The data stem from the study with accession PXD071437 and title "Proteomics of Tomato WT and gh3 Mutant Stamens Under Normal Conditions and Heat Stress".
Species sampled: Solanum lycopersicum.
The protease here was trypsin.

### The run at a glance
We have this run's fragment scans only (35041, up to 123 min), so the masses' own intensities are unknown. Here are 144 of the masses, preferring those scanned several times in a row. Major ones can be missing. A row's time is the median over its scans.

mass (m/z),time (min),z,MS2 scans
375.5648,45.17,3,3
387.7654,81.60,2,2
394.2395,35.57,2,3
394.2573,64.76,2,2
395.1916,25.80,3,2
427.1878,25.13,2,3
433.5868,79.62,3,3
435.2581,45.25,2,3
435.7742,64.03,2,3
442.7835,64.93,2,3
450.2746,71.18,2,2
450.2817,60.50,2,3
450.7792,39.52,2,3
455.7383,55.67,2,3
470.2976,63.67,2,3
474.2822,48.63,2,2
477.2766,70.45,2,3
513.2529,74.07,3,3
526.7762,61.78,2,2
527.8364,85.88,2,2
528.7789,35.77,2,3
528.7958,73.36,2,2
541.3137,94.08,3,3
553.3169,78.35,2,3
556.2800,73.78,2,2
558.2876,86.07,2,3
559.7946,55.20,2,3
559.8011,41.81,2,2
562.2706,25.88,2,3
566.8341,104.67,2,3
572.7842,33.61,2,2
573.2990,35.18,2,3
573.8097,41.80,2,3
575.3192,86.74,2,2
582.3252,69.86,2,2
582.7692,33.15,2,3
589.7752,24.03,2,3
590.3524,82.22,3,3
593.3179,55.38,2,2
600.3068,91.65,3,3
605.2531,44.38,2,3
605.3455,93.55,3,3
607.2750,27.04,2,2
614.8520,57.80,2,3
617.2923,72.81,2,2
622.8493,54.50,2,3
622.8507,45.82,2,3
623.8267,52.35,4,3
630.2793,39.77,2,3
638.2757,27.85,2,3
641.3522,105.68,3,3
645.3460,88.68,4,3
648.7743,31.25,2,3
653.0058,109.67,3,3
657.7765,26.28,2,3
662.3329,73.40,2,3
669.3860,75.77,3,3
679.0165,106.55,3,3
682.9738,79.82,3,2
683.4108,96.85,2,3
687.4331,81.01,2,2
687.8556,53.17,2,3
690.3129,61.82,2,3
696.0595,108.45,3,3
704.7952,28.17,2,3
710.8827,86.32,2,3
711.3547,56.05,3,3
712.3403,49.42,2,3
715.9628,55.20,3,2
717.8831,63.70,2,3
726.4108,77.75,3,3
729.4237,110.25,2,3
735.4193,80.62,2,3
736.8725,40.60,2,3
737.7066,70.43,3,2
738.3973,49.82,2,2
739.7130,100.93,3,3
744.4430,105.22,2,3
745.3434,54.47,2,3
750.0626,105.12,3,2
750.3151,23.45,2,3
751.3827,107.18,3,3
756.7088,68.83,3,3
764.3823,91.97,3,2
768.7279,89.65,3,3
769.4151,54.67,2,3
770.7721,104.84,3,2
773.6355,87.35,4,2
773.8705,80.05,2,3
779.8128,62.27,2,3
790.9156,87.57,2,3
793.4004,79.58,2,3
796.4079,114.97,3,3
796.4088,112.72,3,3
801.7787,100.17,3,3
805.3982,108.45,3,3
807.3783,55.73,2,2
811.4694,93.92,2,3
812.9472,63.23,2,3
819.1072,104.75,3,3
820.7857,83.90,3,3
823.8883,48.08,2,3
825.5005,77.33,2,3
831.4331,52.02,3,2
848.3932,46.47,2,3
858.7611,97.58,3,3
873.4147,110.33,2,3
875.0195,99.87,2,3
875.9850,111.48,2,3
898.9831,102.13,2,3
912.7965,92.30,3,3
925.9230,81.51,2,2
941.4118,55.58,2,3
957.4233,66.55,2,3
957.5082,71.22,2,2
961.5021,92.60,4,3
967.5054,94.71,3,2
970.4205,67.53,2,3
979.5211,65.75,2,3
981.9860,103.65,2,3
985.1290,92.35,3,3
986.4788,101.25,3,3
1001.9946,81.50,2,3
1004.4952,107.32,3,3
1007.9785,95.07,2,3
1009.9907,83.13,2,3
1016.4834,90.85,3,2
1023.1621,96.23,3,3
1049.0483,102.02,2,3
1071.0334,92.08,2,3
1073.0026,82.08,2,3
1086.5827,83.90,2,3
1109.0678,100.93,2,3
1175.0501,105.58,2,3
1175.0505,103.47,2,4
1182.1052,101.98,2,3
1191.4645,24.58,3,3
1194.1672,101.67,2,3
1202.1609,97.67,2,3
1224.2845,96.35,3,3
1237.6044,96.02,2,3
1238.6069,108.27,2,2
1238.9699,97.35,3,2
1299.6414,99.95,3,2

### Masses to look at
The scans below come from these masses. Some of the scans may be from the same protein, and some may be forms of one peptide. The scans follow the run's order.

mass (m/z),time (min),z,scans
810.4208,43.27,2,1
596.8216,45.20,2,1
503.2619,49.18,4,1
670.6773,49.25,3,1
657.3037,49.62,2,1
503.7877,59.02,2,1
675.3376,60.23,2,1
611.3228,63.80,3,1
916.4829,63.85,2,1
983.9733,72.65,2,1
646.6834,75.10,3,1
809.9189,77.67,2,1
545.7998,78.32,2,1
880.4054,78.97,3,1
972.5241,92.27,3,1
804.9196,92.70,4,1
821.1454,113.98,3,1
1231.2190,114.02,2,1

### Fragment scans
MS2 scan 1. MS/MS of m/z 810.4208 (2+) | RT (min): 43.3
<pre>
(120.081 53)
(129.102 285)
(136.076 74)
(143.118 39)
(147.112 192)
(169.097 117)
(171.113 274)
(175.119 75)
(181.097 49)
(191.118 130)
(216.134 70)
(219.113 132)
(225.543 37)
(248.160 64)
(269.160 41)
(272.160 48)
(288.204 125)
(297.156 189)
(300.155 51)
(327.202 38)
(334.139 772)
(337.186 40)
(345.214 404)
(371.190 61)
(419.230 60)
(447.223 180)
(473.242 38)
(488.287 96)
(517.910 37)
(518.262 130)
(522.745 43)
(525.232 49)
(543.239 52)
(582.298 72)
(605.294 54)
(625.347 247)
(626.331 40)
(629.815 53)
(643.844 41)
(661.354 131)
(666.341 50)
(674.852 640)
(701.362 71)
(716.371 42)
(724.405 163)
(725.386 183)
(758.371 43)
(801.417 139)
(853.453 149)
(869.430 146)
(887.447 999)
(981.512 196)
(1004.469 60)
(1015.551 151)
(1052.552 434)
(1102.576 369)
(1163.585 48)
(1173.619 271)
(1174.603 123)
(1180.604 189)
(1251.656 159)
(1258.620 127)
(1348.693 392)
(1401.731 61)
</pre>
Candidate peptides:
- AFDLASKPEGTGTPTK - firm, 99%
Protein: NAD(P)-binding domain-containing protein (LOC101253410, A0A3Q7I008)
Ions assigned: {"imm. F": 120.081, "y1-H2O": 129.102, "y1": 147.112, "a2": 191.118, "int. SK": 216.134, "b2": 219.113, "y2": 248.160, "int. LAS": 272.160, "int. DLA": 300.155, "y3-H2O": 327.202, "b3": 334.139, "y3": 345.214, "a4": 419.230, "b4": 447.223, "b5": 518.262, "int. PEGTGT": 543.239, "b6": 605.294, "y13(2+)": 643.844, "y7": 661.354, "y14(2+)": 701.362, "b7-NH3": 716.371, "p-H2O(2+)": 801.417, "y9-H2O": 869.430, "y9": 887.447, "y10": 1015.551, "y11": 1102.576, "y12": 1173.619, "y14": 1401.731}

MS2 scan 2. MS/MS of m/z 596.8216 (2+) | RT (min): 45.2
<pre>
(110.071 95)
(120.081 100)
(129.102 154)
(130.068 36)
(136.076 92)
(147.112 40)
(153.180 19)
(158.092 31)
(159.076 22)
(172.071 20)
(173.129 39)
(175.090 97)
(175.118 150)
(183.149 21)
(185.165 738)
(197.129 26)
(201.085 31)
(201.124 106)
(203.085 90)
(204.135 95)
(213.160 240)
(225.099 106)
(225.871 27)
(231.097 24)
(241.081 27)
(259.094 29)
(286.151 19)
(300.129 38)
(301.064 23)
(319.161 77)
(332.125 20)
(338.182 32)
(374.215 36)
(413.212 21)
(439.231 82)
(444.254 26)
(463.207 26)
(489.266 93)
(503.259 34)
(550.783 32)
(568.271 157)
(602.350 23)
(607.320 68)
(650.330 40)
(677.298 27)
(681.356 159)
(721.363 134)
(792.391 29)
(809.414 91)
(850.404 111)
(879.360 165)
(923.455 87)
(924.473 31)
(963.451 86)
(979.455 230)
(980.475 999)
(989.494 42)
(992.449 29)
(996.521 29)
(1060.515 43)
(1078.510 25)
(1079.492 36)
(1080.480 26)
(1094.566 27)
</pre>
Candidate peptides:
- VIGNQIETYR - firm, 99%
Protein: Floral homeotic protein DEFICIENS (def, Q2UVA8)
Ions assigned: {"imm. Y": 136.076, "y1-NH3": 158.092, "int. GN": 172.071, "y1": 175.118, "a2": 185.165, "b2": 213.160, "int. ET": 231.097, "int. GNQ": 300.129, "y2": 338.182, "int. IGNQ": 413.212, "y3": 439.231, "y4": 568.271, "y5": 681.356, "y6-NH3": 792.391, "y6": 809.414, "y7": 923.455, "y8-NH3": 963.451, "y8": 980.475}
Likely also present: IVEEAFEAQR/2 at m/z 596.30, with y3 374.215, y4 503.259, y6 721.363, y7 850.404, y9 1078.510

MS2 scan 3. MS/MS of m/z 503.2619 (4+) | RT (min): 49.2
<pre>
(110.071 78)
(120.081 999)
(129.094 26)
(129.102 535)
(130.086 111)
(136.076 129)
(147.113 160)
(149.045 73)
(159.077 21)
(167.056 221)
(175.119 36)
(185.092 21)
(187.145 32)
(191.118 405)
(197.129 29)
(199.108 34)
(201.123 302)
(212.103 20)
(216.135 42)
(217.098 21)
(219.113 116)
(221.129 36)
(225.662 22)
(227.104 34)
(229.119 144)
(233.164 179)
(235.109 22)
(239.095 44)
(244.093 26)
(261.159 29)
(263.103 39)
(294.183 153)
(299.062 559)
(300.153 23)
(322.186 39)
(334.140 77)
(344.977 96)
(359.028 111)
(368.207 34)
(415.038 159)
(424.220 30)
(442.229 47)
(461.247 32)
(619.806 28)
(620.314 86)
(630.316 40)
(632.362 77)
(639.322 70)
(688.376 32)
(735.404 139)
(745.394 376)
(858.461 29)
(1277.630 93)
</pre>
Against scan 1, the neutral mass is about 390.19 Da heavier. Recurring here: scan 1's b2, b3 and y1. Moved by the same mass: scan 1's y3 to 735.404 (y6 here), y9 to 1277.630 (y12 here).
Candidate peptides:
- AFDLASKPEGTGTPTKDFK - good, 90%
Protein: NAD(P)-binding domain-containing protein (LOC101253410, A0A3Q7I008)
Ions assigned: {"imm. F": 120.081, "y1-H2O": 129.102, "y1-NH3": 130.086, "y1": 147.113, "a2": 191.118, "b2": 219.113, "y2": 294.183, "int. DLA": 300.153, "b3": 334.140, "y6(2+)": 368.207, "int. SKPE": 442.229, "y12-H2O(2+)": 630.316, "y12(2+)": 639.322, "y6": 735.404, "y12": 1277.630}

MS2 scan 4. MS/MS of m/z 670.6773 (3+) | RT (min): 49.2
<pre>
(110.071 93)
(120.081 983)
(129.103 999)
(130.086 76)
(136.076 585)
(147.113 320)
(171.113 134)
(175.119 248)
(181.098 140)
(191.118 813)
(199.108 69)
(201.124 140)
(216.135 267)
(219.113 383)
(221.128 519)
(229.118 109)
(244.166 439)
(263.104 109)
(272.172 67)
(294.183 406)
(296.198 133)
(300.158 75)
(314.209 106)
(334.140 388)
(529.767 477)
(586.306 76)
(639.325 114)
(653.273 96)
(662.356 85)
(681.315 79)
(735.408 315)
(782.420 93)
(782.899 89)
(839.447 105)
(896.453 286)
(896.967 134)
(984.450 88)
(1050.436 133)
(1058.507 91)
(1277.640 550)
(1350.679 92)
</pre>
The same neutral mass as scan 3, in a different charge state and at about the same time. Shared peaks include scan 3's b2, b3, y1, y2, y6, y12 and y12(2+).
Candidate peptides:
- AFDLASKPEGTGTPTKDFK - good, 90%
Protein: NAD(P)-binding domain-containing protein (LOC101253410, A0A3Q7I008)
Ions assigned: {"imm. F": 120.081, "y1-H2O": 129.103, "y1-NH3": 130.086, "y1": 147.113, "int. TP-CO": 171.113, "int. TP-H2O": 181.098, "a2": 191.118, "int. TP": 199.108, "int. DL-CO": 201.124, "int. SK": 216.135, "b2": 219.113, "int. DL": 229.118, "int. FD": 263.104, "y2": 294.183, "int. DLA": 300.158, "b3": 334.140, "y12(2+)": 639.325, "y6": 735.408, "y17(2+)": 896.453, "y12": 1277.640}

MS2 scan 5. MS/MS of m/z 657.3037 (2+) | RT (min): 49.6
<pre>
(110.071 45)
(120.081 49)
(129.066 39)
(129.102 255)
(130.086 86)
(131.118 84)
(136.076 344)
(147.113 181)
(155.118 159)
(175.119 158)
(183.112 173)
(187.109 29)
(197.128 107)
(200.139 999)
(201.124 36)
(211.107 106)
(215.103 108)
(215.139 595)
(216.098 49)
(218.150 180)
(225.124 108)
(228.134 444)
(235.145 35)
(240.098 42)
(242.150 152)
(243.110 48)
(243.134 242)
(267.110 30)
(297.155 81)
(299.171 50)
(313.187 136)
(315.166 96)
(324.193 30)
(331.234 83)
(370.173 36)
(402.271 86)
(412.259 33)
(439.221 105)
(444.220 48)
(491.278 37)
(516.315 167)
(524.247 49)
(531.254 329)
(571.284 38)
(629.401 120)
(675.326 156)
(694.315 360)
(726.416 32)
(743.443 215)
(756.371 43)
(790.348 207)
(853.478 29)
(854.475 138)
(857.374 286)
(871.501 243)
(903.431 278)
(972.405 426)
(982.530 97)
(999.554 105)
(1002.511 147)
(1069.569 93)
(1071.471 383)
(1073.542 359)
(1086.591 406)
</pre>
Candidate peptides:
- EIVDYYSGPDR - firm, 99%
Protein: Hydroxyproline-rich glycoprotein family protein (A0A3Q7EMQ3)
Ions assigned: {"imm. Y": 136.076, "y1": 175.119, "a2": 215.139, "b2-H2O": 225.124, "b2": 243.134, "b3-H2O": 324.193, "y3-NH3": 370.173, "b4-H2O": 439.221, "y4": 444.220, "y5": 531.254, "y6": 694.315, "y7": 857.374, "y8": 972.405, "y9": 1071.471}
Likely also present: NLSQQNLNALAK/2 at m/z 657.36, with y1 147.113, y2 218.150, b2 228.134, b3 315.166, y3 331.234, y4 402.271, y5 516.315, b5 571.284, y6 629.401, y7 743.443, y8 871.501, y9 999.554, y10 1086.591

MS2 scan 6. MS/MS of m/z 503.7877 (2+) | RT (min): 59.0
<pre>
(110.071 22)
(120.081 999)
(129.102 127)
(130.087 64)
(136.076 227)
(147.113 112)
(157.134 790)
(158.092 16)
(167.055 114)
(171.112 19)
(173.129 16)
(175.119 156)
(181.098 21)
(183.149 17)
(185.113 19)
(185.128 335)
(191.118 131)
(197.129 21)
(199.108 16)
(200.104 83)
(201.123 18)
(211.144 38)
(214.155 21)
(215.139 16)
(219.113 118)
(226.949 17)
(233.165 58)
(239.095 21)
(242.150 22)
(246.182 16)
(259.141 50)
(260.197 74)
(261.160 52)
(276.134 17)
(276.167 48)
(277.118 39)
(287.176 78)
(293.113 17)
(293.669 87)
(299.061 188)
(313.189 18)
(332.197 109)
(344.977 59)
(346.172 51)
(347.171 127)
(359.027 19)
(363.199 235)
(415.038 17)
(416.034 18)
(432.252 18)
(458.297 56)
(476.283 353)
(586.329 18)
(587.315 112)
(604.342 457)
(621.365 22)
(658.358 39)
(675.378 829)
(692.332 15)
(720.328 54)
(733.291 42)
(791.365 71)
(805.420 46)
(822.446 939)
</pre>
Candidate peptides:
- ALFAQISTR - firm, 99%
Protein: NAD(P)-binding domain-containing protein (LOC101253410, A0A3Q7I008)
Ions assigned: {"imm. F": 120.081, "a2": 157.134, "y1-NH3": 158.092, "int. IS-CO": 173.129, "y1": 175.119, "b2": 185.128, "int. FA-CO": 191.118, "int. AQ": 200.104, "int. IS": 201.123, "int. QI-CO": 214.155, "int. FA": 219.113, "int. LF-CO": 233.165, "int. QI": 242.150, "y2-NH3": 259.141, "int. LF": 261.160, "y2": 276.167, "y5-H2O(2+)": 293.669, "int. AQI": 313.189, "b3": 332.197, "y3-NH3": 346.172, "int. FAQ": 347.171, "y3": 363.199, "y4": 476.283, "y5-H2O": 586.329, "y5-NH3": 587.315, "y5": 604.342, "y6-NH3": 658.358, "y6": 675.378, "y7-NH3": 805.420, "y7": 822.446}

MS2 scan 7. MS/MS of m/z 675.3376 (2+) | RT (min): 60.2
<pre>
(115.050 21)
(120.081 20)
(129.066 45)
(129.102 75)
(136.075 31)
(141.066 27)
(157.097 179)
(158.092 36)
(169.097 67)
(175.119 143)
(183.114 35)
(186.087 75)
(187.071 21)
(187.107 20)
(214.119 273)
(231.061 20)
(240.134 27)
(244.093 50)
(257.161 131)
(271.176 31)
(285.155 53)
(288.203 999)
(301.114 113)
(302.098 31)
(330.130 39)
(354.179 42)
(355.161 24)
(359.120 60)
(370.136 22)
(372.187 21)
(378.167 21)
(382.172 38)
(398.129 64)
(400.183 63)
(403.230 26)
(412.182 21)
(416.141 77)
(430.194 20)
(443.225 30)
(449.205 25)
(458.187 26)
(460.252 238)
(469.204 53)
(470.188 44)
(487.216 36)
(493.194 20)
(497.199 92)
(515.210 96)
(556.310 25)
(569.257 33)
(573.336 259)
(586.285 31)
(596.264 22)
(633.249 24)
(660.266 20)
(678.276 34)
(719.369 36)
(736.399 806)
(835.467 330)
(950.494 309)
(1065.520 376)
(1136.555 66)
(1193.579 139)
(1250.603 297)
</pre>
Candidate peptides:
- VGGADDVYIGDIR - firm, 99%
Protein: NAD(P)-binding domain-containing protein (LOC101253410, A0A3Q7I008)
Ions assigned: {"int. GG": 115.050, "int. GA": 129.066, "a2": 129.102, "imm. Y": 136.075, "b2": 157.097, "y1-NH3": 158.092, "y1": 175.119, "int. GGA": 186.087, "int. AD": 187.071, "b3": 214.119, "int. DD": 231.061, "int. GAD": 244.093, "a4": 257.161, "y2-NH3": 271.176, "b4": 285.155, "y2": 288.203, "int. GGAD": 301.114, "int. ADD": 302.098, "int. DDV": 330.130, "int. GADD": 359.120, "a5": 372.187, "int. DVY": 378.167, "b5-H2O": 382.172, "b5": 400.183, "y3": 403.230, "y4-NH3": 443.225, "int. YIGD": 449.205, "y4": 460.252, "a6": 487.216, "int. DDVY": 493.194, "b6-H2O": 497.199, "b6": 515.210, "y5-NH3": 556.310, "y5": 573.336, "b7-H2O": 596.264, "y6-NH3": 719.369, "y6": 736.399, "y7": 835.467, "y8": 950.494, "y9": 1065.520, "y10": 1136.555, "y11": 1193.579, "y12": 1250.603}

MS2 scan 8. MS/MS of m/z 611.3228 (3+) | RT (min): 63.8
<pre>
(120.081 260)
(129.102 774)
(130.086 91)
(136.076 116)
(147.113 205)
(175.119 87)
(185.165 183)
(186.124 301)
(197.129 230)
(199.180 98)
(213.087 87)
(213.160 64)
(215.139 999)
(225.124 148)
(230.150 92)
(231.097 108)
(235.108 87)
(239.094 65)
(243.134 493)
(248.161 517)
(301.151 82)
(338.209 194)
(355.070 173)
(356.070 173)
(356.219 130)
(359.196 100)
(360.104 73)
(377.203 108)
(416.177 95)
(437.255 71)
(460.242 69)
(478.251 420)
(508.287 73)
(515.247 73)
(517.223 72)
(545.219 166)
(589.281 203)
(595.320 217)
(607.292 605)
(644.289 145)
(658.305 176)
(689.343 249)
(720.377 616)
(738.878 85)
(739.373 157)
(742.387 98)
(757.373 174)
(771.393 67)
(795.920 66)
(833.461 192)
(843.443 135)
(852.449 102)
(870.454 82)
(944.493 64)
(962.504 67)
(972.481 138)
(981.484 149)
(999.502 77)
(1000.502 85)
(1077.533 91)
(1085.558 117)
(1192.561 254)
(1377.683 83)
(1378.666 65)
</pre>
Candidate peptides:
- ELLVGKDDELLETETK - firm, 99%
Protein: NAD(P)-binding domain-containing protein (LOC101253410, A0A3Q7I008)
Ions assigned: {"y1-H2O": 129.102, "y1-NH3": 130.086, "y1": 147.113, "int. LV-CO": 185.165, "int. GK": 186.124, "int. ET-H2O": 213.087, "int. LV": 213.160, "a2": 215.139, "b2-H2O": 225.124, "y2-H2O": 230.150, "int. ET": 231.097, "b2": 243.134, "y2": 248.161, "int. GKD": 301.151, "b3-H2O": 338.209, "b3": 356.219, "y3-H2O": 359.196, "int. DDE": 360.104, "y3": 377.203, "int. GKDD": 416.177, "y4-H2O": 460.242, "y4": 478.251, "y5-H2O": 589.281, "y5": 607.292, "y12(2+)": 689.343, "y6": 720.377, "y13(2+)": 738.878, "y7": 833.461, "b8-H2O": 852.449, "b8": 870.454, "y8-H2O": 944.493, "y8": 962.504, "b9-H2O": 981.484, "b9": 999.502, "b9+i": 1000.502, "y9": 1077.533, "y10": 1192.561, "y12": 1377.683}

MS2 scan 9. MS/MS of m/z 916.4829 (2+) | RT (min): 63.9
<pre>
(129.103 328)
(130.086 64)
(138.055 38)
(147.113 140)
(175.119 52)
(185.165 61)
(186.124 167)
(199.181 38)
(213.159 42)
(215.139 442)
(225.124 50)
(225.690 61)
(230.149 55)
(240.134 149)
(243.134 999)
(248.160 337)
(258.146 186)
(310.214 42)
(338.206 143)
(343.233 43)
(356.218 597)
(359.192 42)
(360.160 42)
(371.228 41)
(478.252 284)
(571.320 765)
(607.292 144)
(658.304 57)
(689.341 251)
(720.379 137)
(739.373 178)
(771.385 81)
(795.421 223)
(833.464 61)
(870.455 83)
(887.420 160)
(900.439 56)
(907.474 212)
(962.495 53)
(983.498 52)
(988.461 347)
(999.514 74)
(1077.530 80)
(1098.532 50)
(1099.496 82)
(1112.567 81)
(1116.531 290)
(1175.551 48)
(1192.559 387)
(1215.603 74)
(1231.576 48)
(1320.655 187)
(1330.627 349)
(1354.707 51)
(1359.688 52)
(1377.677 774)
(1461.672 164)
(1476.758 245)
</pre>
The same neutral mass as scan 8, in a different charge state and at about the same time. The peaks in common include that scan's y5, y6, y7, y8, y9, y10, y12 and y12(2+).
Candidate peptides:
- ELLVGKDDELLETETK - firm, 99%
Protein: NAD(P)-binding domain-containing protein (LOC101253410, A0A3Q7I008)
Ions assigned: {"y1-H2O": 129.103, "y1-NH3": 130.086, "y1": 147.113, "int. LV-CO": 185.165, "int. GK": 186.124, "int. LV": 213.159, "a2": 215.139, "b2-H2O": 225.124, "y2-H2O": 230.149, "b2": 243.134, "y2": 248.160, "b3-H2O": 338.206, "b3": 356.218, "y3-H2O": 359.192, "y4": 478.252, "y5": 607.292, "y12(2+)": 689.341, "y6": 720.379, "y14(2+)": 795.421, "y7": 833.464, "b8": 870.455, "p-H2O(2+)": 907.474, "y8": 962.495, "b9": 999.514, "y9": 1077.530, "y10": 1192.559, "y11": 1320.655, "b12": 1354.707, "y12": 1377.677, "y13": 1476.758}

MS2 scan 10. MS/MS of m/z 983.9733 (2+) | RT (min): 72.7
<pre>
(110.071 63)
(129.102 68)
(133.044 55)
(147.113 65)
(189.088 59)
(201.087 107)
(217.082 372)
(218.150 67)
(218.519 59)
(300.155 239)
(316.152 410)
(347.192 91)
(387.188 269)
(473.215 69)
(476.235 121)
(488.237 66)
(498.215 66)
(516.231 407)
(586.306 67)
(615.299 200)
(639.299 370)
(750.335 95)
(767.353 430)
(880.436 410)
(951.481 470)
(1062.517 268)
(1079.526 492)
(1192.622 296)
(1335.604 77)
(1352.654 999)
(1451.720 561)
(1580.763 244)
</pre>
Candidate peptides:
- TDVAEVC(cam)IQALQYEEAK - firm, 99%
Protein: NAD(P)-binding domain-containing protein (LOC101253410, A0A3Q7I008)
Ions assigned: {"y1-H2O": 129.102, "imm. C(cam)": 133.044, "y1": 147.113, "a2": 189.088, "int. AE": 201.087, "b2": 217.082, "y2": 218.150, "int. VAE": 300.155, "b3": 316.152, "y3": 347.192, "b4": 387.188, "int. C(cam)IQA": 473.215, "y4": 476.235, "a5": 488.237, "b5-H2O": 498.215, "b5": 516.231, "b6": 615.299, "y5": 639.299, "y6-NH3": 750.335, "y6": 767.353, "y7": 880.436, "y8": 951.481, "y9-NH3": 1062.517, "y10": 1192.622, "y11": 1352.654, "y12": 1451.720, "y13": 1580.763}

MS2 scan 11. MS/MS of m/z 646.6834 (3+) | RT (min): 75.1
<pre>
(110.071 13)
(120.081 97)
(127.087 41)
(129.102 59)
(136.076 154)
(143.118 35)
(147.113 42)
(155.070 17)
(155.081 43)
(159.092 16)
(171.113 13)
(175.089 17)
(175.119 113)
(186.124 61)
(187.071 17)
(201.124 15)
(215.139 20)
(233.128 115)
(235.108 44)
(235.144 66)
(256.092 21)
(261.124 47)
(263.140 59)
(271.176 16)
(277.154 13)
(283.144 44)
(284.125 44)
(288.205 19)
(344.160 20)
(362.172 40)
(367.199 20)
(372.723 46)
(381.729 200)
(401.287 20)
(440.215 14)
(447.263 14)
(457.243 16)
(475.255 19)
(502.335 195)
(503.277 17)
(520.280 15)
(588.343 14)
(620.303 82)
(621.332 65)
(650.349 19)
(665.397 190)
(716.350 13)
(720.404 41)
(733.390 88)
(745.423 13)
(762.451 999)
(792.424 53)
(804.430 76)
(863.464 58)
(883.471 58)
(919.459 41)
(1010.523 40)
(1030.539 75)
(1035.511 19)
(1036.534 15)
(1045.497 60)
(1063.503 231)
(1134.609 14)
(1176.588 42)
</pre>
Candidate peptides:
- KAEQYLADSGIPYTIIR - firm, 99%
Protein: NAD(P)-binding domain-containing protein (LOC101253410, A0A3Q7I008)
Ions assigned: {"imm. Y": 136.076, "int. GI-CO": 143.118, "int. GI": 171.113, "y1": 175.119, "int. AD": 187.071, "int. TI": 215.139, "int. PY-CO": 233.128, "int. PY": 261.124, "y2-NH3": 271.176, "int. YL": 277.154, "y2": 288.205, "int. PYT-H2O": 344.160, "int. PYT": 362.172, "b6(2+)": 367.199, "y6-H2O(2+)": 372.723, "y6(2+)": 381.729, "y3": 401.287, "b4-NH3": 440.215, "b4": 457.243, "int. IPYT": 475.255, "y4": 502.335, "int. PYTII": 588.343, "b5": 620.303, "y5": 665.397, "b6-NH3": 716.350, "b6": 733.390, "y6-NH3": 745.423, "y6": 762.451, "b7": 804.430, "b8": 919.459, "a10": 1035.511, "b10-H2O": 1045.497, "b10": 1063.503, "y10": 1134.609, "b11": 1176.588}

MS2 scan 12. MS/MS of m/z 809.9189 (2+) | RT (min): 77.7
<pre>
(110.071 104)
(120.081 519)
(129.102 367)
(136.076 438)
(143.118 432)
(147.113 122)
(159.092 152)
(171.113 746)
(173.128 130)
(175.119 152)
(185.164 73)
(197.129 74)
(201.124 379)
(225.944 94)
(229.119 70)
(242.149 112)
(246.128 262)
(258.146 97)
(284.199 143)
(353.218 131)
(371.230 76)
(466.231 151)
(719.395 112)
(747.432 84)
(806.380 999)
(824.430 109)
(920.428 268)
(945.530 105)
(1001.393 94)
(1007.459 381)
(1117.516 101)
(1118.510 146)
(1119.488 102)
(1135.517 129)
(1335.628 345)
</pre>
Candidate peptides:
- AVLSLQSNPGWGFDK - firm, 99%
Protein: Hydroxyproline-rich glycoprotein family protein (A0A3Q7EMQ3)
Ions assigned: {"imm. F": 120.081, "y1-H2O": 129.102, "a2": 143.118, "y1": 147.113, "imm. W": 159.092, "b2": 171.113, "int. LS-CO": 173.128, "int. LS": 201.124, "int. LQ": 242.149, "b3": 284.199, "b4-H2O": 353.218, "b4": 371.230, "y4": 466.231, "y7": 806.380, "y8": 920.428, "y9": 1007.459, "y10-H2O": 1117.516, "y10": 1135.517, "y12": 1335.628}

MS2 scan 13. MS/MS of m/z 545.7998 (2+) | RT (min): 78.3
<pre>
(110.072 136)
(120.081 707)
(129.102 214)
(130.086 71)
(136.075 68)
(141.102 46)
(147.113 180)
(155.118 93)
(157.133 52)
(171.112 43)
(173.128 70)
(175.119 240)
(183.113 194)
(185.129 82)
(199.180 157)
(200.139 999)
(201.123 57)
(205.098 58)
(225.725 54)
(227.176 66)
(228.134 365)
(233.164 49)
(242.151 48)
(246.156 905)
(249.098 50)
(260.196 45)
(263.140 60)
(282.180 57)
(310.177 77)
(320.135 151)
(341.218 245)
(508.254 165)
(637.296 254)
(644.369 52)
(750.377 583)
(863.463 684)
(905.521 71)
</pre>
Candidate peptides:
- NLLLEFDAR - firm, 99%
Protein: Floral homeotic protein DEFICIENS (def, Q2UVA8)
Ions assigned: {"imm. F": 120.081, "y1": 175.119, "int. LL-CO": 199.180, "a2": 200.139, "int. LL": 227.176, "b2": 228.134, "y2": 246.156, "b3": 341.218, "y4": 508.254, "y5": 637.296, "y6": 750.377, "y7": 863.463}

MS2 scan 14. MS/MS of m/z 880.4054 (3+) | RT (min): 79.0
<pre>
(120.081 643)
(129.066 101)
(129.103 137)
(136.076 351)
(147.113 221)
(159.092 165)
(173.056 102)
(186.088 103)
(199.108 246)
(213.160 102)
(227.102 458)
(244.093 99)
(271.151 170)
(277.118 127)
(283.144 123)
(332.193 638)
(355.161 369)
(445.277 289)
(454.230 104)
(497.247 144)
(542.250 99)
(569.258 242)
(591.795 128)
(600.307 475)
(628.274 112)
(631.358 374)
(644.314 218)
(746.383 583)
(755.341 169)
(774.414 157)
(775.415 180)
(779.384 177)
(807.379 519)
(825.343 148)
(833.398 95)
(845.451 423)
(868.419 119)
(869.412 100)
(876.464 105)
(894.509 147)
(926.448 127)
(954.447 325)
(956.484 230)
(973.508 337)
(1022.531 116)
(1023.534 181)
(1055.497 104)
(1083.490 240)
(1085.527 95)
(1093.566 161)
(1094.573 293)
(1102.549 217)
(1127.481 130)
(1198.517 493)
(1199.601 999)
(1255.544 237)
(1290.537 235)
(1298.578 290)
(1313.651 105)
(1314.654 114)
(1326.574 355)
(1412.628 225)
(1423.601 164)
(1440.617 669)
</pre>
Candidate peptides:
- GGRPEFYFEDGANPEQVDWIGQK - good, 90%
Protein: NAD(P)-binding domain-containing protein (LOC101253410, A0A3Q7I008)
Ions assigned: {"imm. F": 120.081, "int. GA": 129.066, "y1-H2O": 129.103, "imm. Y": 136.076, "y1": 147.113, "imm. W": 159.092, "int. DG": 173.056, "int. AN": 186.088, "int. PE-CO": 199.108, "int. PE": 227.102, "int. DGA": 244.093, "b3": 271.151, "int. EF": 277.118, "y3": 332.193, "int. PEQ": 355.161, "y4": 445.277, "int. PEQV": 454.230, "b5": 497.247, "b9(2+)": 542.250, "int. PEQVD": 569.258, "y10-NH3(2+)": 591.795, "y10(2+)": 600.307, "b11(2+)": 628.274, "y5": 631.358, "b6": 644.314, "y6": 746.383, "int. PEQVDW": 755.341, "a7": 779.384, "b7": 807.379, "b15-NH3(2+)": 825.343, "y7": 845.451, "a8": 926.448, "b8": 954.447, "y8-NH3": 956.484, "y8": 973.508, "a9": 1055.497, "b9": 1083.490, "y9-NH3": 1085.527, "y9": 1102.549, "b10": 1198.517, "y10": 1199.601, "b11": 1255.544, "a12": 1298.578, "y11": 1313.651, "y11+i": 1314.654, "b12": 1326.574, "a13": 1412.628, "b13-NH3": 1423.601, "b13": 1440.617}

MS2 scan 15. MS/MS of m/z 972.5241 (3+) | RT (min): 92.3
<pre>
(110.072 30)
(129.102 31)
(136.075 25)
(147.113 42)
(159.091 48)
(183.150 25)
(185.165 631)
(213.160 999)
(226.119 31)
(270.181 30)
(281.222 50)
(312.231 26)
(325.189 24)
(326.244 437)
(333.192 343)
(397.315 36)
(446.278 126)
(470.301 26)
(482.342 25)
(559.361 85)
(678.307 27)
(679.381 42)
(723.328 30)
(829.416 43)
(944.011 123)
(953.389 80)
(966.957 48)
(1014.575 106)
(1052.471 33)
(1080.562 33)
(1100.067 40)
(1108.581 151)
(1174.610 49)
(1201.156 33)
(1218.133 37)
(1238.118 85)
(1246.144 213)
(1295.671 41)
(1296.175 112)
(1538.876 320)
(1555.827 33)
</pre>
Candidate peptides:
- IVLVGSMGGTNPNHPLNSLGNGNILIWK - good, 90%
Protein: NAD(P)-binding domain-containing protein (LOC101253410, A0A3Q7I008)
Ions assigned: {"imm. H": 110.072, "y1-H2O": 129.102, "y1": 147.113, "imm. W": 159.091, "a2": 185.165, "b2": 213.160, "int. LVG": 270.181, "int. VLV": 312.231, "int. PLN": 325.189, "b3": 326.244, "y2": 333.192, "y3": 446.278, "b5": 482.342, "y4": 559.361, "y17(2+)": 944.011, "y9": 1014.575, "y21-NH3(2+)": 1100.067, "y21(2+)": 1108.581, "y24(2+)": 1246.144, "y25(2+)": 1295.671, "y25(2+)+i": 1296.175, "y14": 1538.876}

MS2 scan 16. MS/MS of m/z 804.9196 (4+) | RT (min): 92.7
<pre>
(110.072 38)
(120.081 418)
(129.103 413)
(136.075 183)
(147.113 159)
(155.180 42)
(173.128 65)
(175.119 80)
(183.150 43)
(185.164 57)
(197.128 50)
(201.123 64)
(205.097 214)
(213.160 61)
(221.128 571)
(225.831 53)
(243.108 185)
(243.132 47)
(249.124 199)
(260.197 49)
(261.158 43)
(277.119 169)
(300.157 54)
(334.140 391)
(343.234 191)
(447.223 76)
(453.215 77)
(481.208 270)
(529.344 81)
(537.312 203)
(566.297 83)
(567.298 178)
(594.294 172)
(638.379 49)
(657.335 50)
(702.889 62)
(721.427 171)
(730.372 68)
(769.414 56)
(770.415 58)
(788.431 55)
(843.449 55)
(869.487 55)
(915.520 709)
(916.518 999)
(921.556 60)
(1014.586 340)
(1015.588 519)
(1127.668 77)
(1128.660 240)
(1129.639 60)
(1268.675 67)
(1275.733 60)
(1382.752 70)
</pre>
Candidate peptides: unassigned

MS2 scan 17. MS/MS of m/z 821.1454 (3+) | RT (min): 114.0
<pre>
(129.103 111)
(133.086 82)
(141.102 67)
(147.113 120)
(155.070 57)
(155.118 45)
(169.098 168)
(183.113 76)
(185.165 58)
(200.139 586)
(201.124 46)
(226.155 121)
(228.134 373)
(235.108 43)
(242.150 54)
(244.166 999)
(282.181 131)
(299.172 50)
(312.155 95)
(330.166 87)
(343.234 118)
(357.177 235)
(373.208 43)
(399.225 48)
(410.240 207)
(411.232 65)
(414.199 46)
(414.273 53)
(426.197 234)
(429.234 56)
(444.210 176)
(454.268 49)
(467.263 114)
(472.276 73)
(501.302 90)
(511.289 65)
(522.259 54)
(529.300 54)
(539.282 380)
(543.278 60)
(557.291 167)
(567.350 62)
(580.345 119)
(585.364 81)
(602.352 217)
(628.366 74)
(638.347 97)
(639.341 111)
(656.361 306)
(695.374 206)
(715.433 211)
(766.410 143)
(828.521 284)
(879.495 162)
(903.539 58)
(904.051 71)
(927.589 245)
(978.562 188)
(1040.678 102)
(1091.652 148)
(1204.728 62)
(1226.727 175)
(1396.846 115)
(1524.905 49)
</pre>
Candidate peptides:
- NIESLVPAIQGIDALVILTSAVPK - firm, 99%
Protein: NAD(P)-binding domain-containing protein (LOC101253410, A0A3Q7I008)
Ions assigned: {"y1-H2O": 129.103, "int. PA-CO": 141.102, "y1": 147.113, "int. PA": 169.098, "int. SL-H2O": 183.113, "a2": 200.139, "int. SL": 201.124, "y2-H2O": 226.155, "b2": 228.134, "y5-H2O(2+)": 242.150, "y2": 244.166, "int. PAI": 282.181, "int. IQG": 299.172, "int. IES-H2O": 312.155, "int. IES": 330.166, "y3": 343.234, "b3": 357.177, "int. LTSA": 373.208, "int. DALV": 399.225, "int. PAIQ": 410.240, "int. QGID": 414.199, "y4": 414.273, "b4-H2O": 426.197, "int. ESLV": 429.234, "b4": 444.210, "int. PAIQG": 467.263, "y5": 501.302, "a5": 529.300, "b5-H2O": 539.282, "b5": 557.291, "int. PAIQGI": 580.345, "y6": 602.352, "a6": 628.366, "b6-H2O": 638.347, "b6-NH3": 639.341, "b6": 656.361, "y7": 715.433, "y8": 828.521, "y18(2+)": 903.539, "y9": 927.589, "y10": 1040.678, "y12": 1226.727, "y14": 1396.846, "y15": 1524.905}

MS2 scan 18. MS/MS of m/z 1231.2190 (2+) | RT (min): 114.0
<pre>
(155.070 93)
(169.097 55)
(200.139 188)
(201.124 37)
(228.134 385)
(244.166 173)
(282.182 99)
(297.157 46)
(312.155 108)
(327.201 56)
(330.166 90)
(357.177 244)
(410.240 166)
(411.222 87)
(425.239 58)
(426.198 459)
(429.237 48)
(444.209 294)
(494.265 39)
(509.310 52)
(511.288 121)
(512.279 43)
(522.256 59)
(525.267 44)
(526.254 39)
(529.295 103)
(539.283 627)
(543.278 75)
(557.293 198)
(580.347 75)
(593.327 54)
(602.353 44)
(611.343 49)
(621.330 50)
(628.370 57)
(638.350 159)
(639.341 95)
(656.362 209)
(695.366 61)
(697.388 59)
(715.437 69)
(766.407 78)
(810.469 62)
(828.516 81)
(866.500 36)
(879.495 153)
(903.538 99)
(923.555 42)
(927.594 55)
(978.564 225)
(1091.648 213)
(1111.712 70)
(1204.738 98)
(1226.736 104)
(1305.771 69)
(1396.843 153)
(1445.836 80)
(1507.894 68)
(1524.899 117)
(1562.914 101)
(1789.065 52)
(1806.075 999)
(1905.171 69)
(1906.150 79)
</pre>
Same neutral mass as scan 17, at another charge and at about the same time. Recurring here: that scan's y6, y7, y8, y9, y12, y14, y15 and y18(2+).
Candidate peptides:
- NIESLVPAIQGIDALVILTSAVPK - firm, 99%
Protein: NAD(P)-binding domain-containing protein (LOC101253410, A0A3Q7I008)
Ions assigned: {"int. PA": 169.097, "a2": 200.139, "int. SL": 201.124, "b2": 228.134, "y2": 244.166, "int. PAI": 282.182, "int. IES-H2O": 312.155, "int. IES": 330.166, "b3": 357.177, "int. PAIQ": 410.240, "b4-H2O": 426.198, "int. ESLV": 429.237, "b4": 444.209, "a5": 529.295, "b5-H2O": 539.283, "b5": 557.293, "int. PAIQGI": 580.347, "y6": 602.353, "a6": 628.370, "b6-H2O": 638.350, "b6-NH3": 639.341, "b6": 656.362, "y7": 715.437, "y8": 828.516, "y18(2+)": 903.538, "y9": 927.594, "y11": 1111.712, "y12": 1226.736, "y14": 1396.843, "y15": 1524.899, "y18": 1806.075}

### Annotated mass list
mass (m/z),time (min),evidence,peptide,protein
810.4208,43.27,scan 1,AFDLASKPEGTGTPTK,NAD(P)-binding domain-containing protein (A0A3Q7I008)
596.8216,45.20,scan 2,VIGNQIETYR,def
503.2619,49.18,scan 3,AFDLASKPEGTGTPTKDFK,NAD(P)-binding domain-containing protein (A0A3Q7I008)
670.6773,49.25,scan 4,AFDLASKPEGTGTPTKDFK,NAD(P)-binding domain-containing protein (A0A3Q7I008)
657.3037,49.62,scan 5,EIVDYYSGPDR,Hydroxyproline-rich glycoprotein family protein (A0A3Q7EMQ3)
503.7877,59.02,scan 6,ALFAQISTR,NAD(P)-binding domain-containing protein (A0A3Q7I008)
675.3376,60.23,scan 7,VGGADDVYIGDIR,NAD(P)-binding domain-containing protein (A0A3Q7I008)
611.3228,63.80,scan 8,ELLVGKDDELLETETK,NAD(P)-binding domain-containing protein (A0A3Q7I008)
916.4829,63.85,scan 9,ELLVGKDDELLETETK,NAD(P)-binding domain-containing protein (A0A3Q7I008)
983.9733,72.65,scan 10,TDVAEVC(cam)IQALQYEEAK,NAD(P)-binding domain-containing protein (A0A3Q7I008)
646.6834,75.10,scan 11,KAEQYLADSGIPYTIIR,NAD(P)-binding domain-containing protein (A0A3Q7I008)
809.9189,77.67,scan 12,AVLSLQSNPGWGFDK,Hydroxyproline-rich glycoprotein family protein (A0A3Q7EMQ3)
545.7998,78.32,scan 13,NLLLEFDAR,def
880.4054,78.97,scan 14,GGRPEFYFEDGANPEQVDWIGQK,NAD(P)-binding domain-containing protein (A0A3Q7I008)
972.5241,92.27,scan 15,IVLVGSMGGTNPNHPLNSLGNGNILIWK,NAD(P)-binding domain-containing protein (A0A3Q7I008)
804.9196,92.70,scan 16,no label,-
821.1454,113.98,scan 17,NIESLVPAIQGIDALVILTSAVPK,NAD(P)-binding domain-containing protein (A0A3Q7I008)
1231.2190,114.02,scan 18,NIESLVPAIQGIDALVILTSAVPK,NAD(P)-binding domain-containing protein (A0A3Q7I008)

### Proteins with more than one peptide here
- Scans 1, 3, 4, 6, 7, 8, 9, 10, 11, 14, 15, 17 and 18: 10 peptides of NAD(P)-binding domain-containing protein (LOC101253410, A0A3Q7I008). These scans cover residues 101-137, 147-169, 183-210, 212-228, 241-256, 261-277 and 280-307 of its 308 residues.
- Scans 2 and 13: 2 peptides of Floral homeotic protein DEFICIENS (def, Q2UVA8). These scans cover residues 142-151 and 163-171 of its 228 residues.
- Scans 5 and 12: 2 peptides of Hydroxyproline-rich glycoprotein family protein (A0A3Q7EMQ3). These scans cover residues 356-366 and 398-412 of its 429 residues.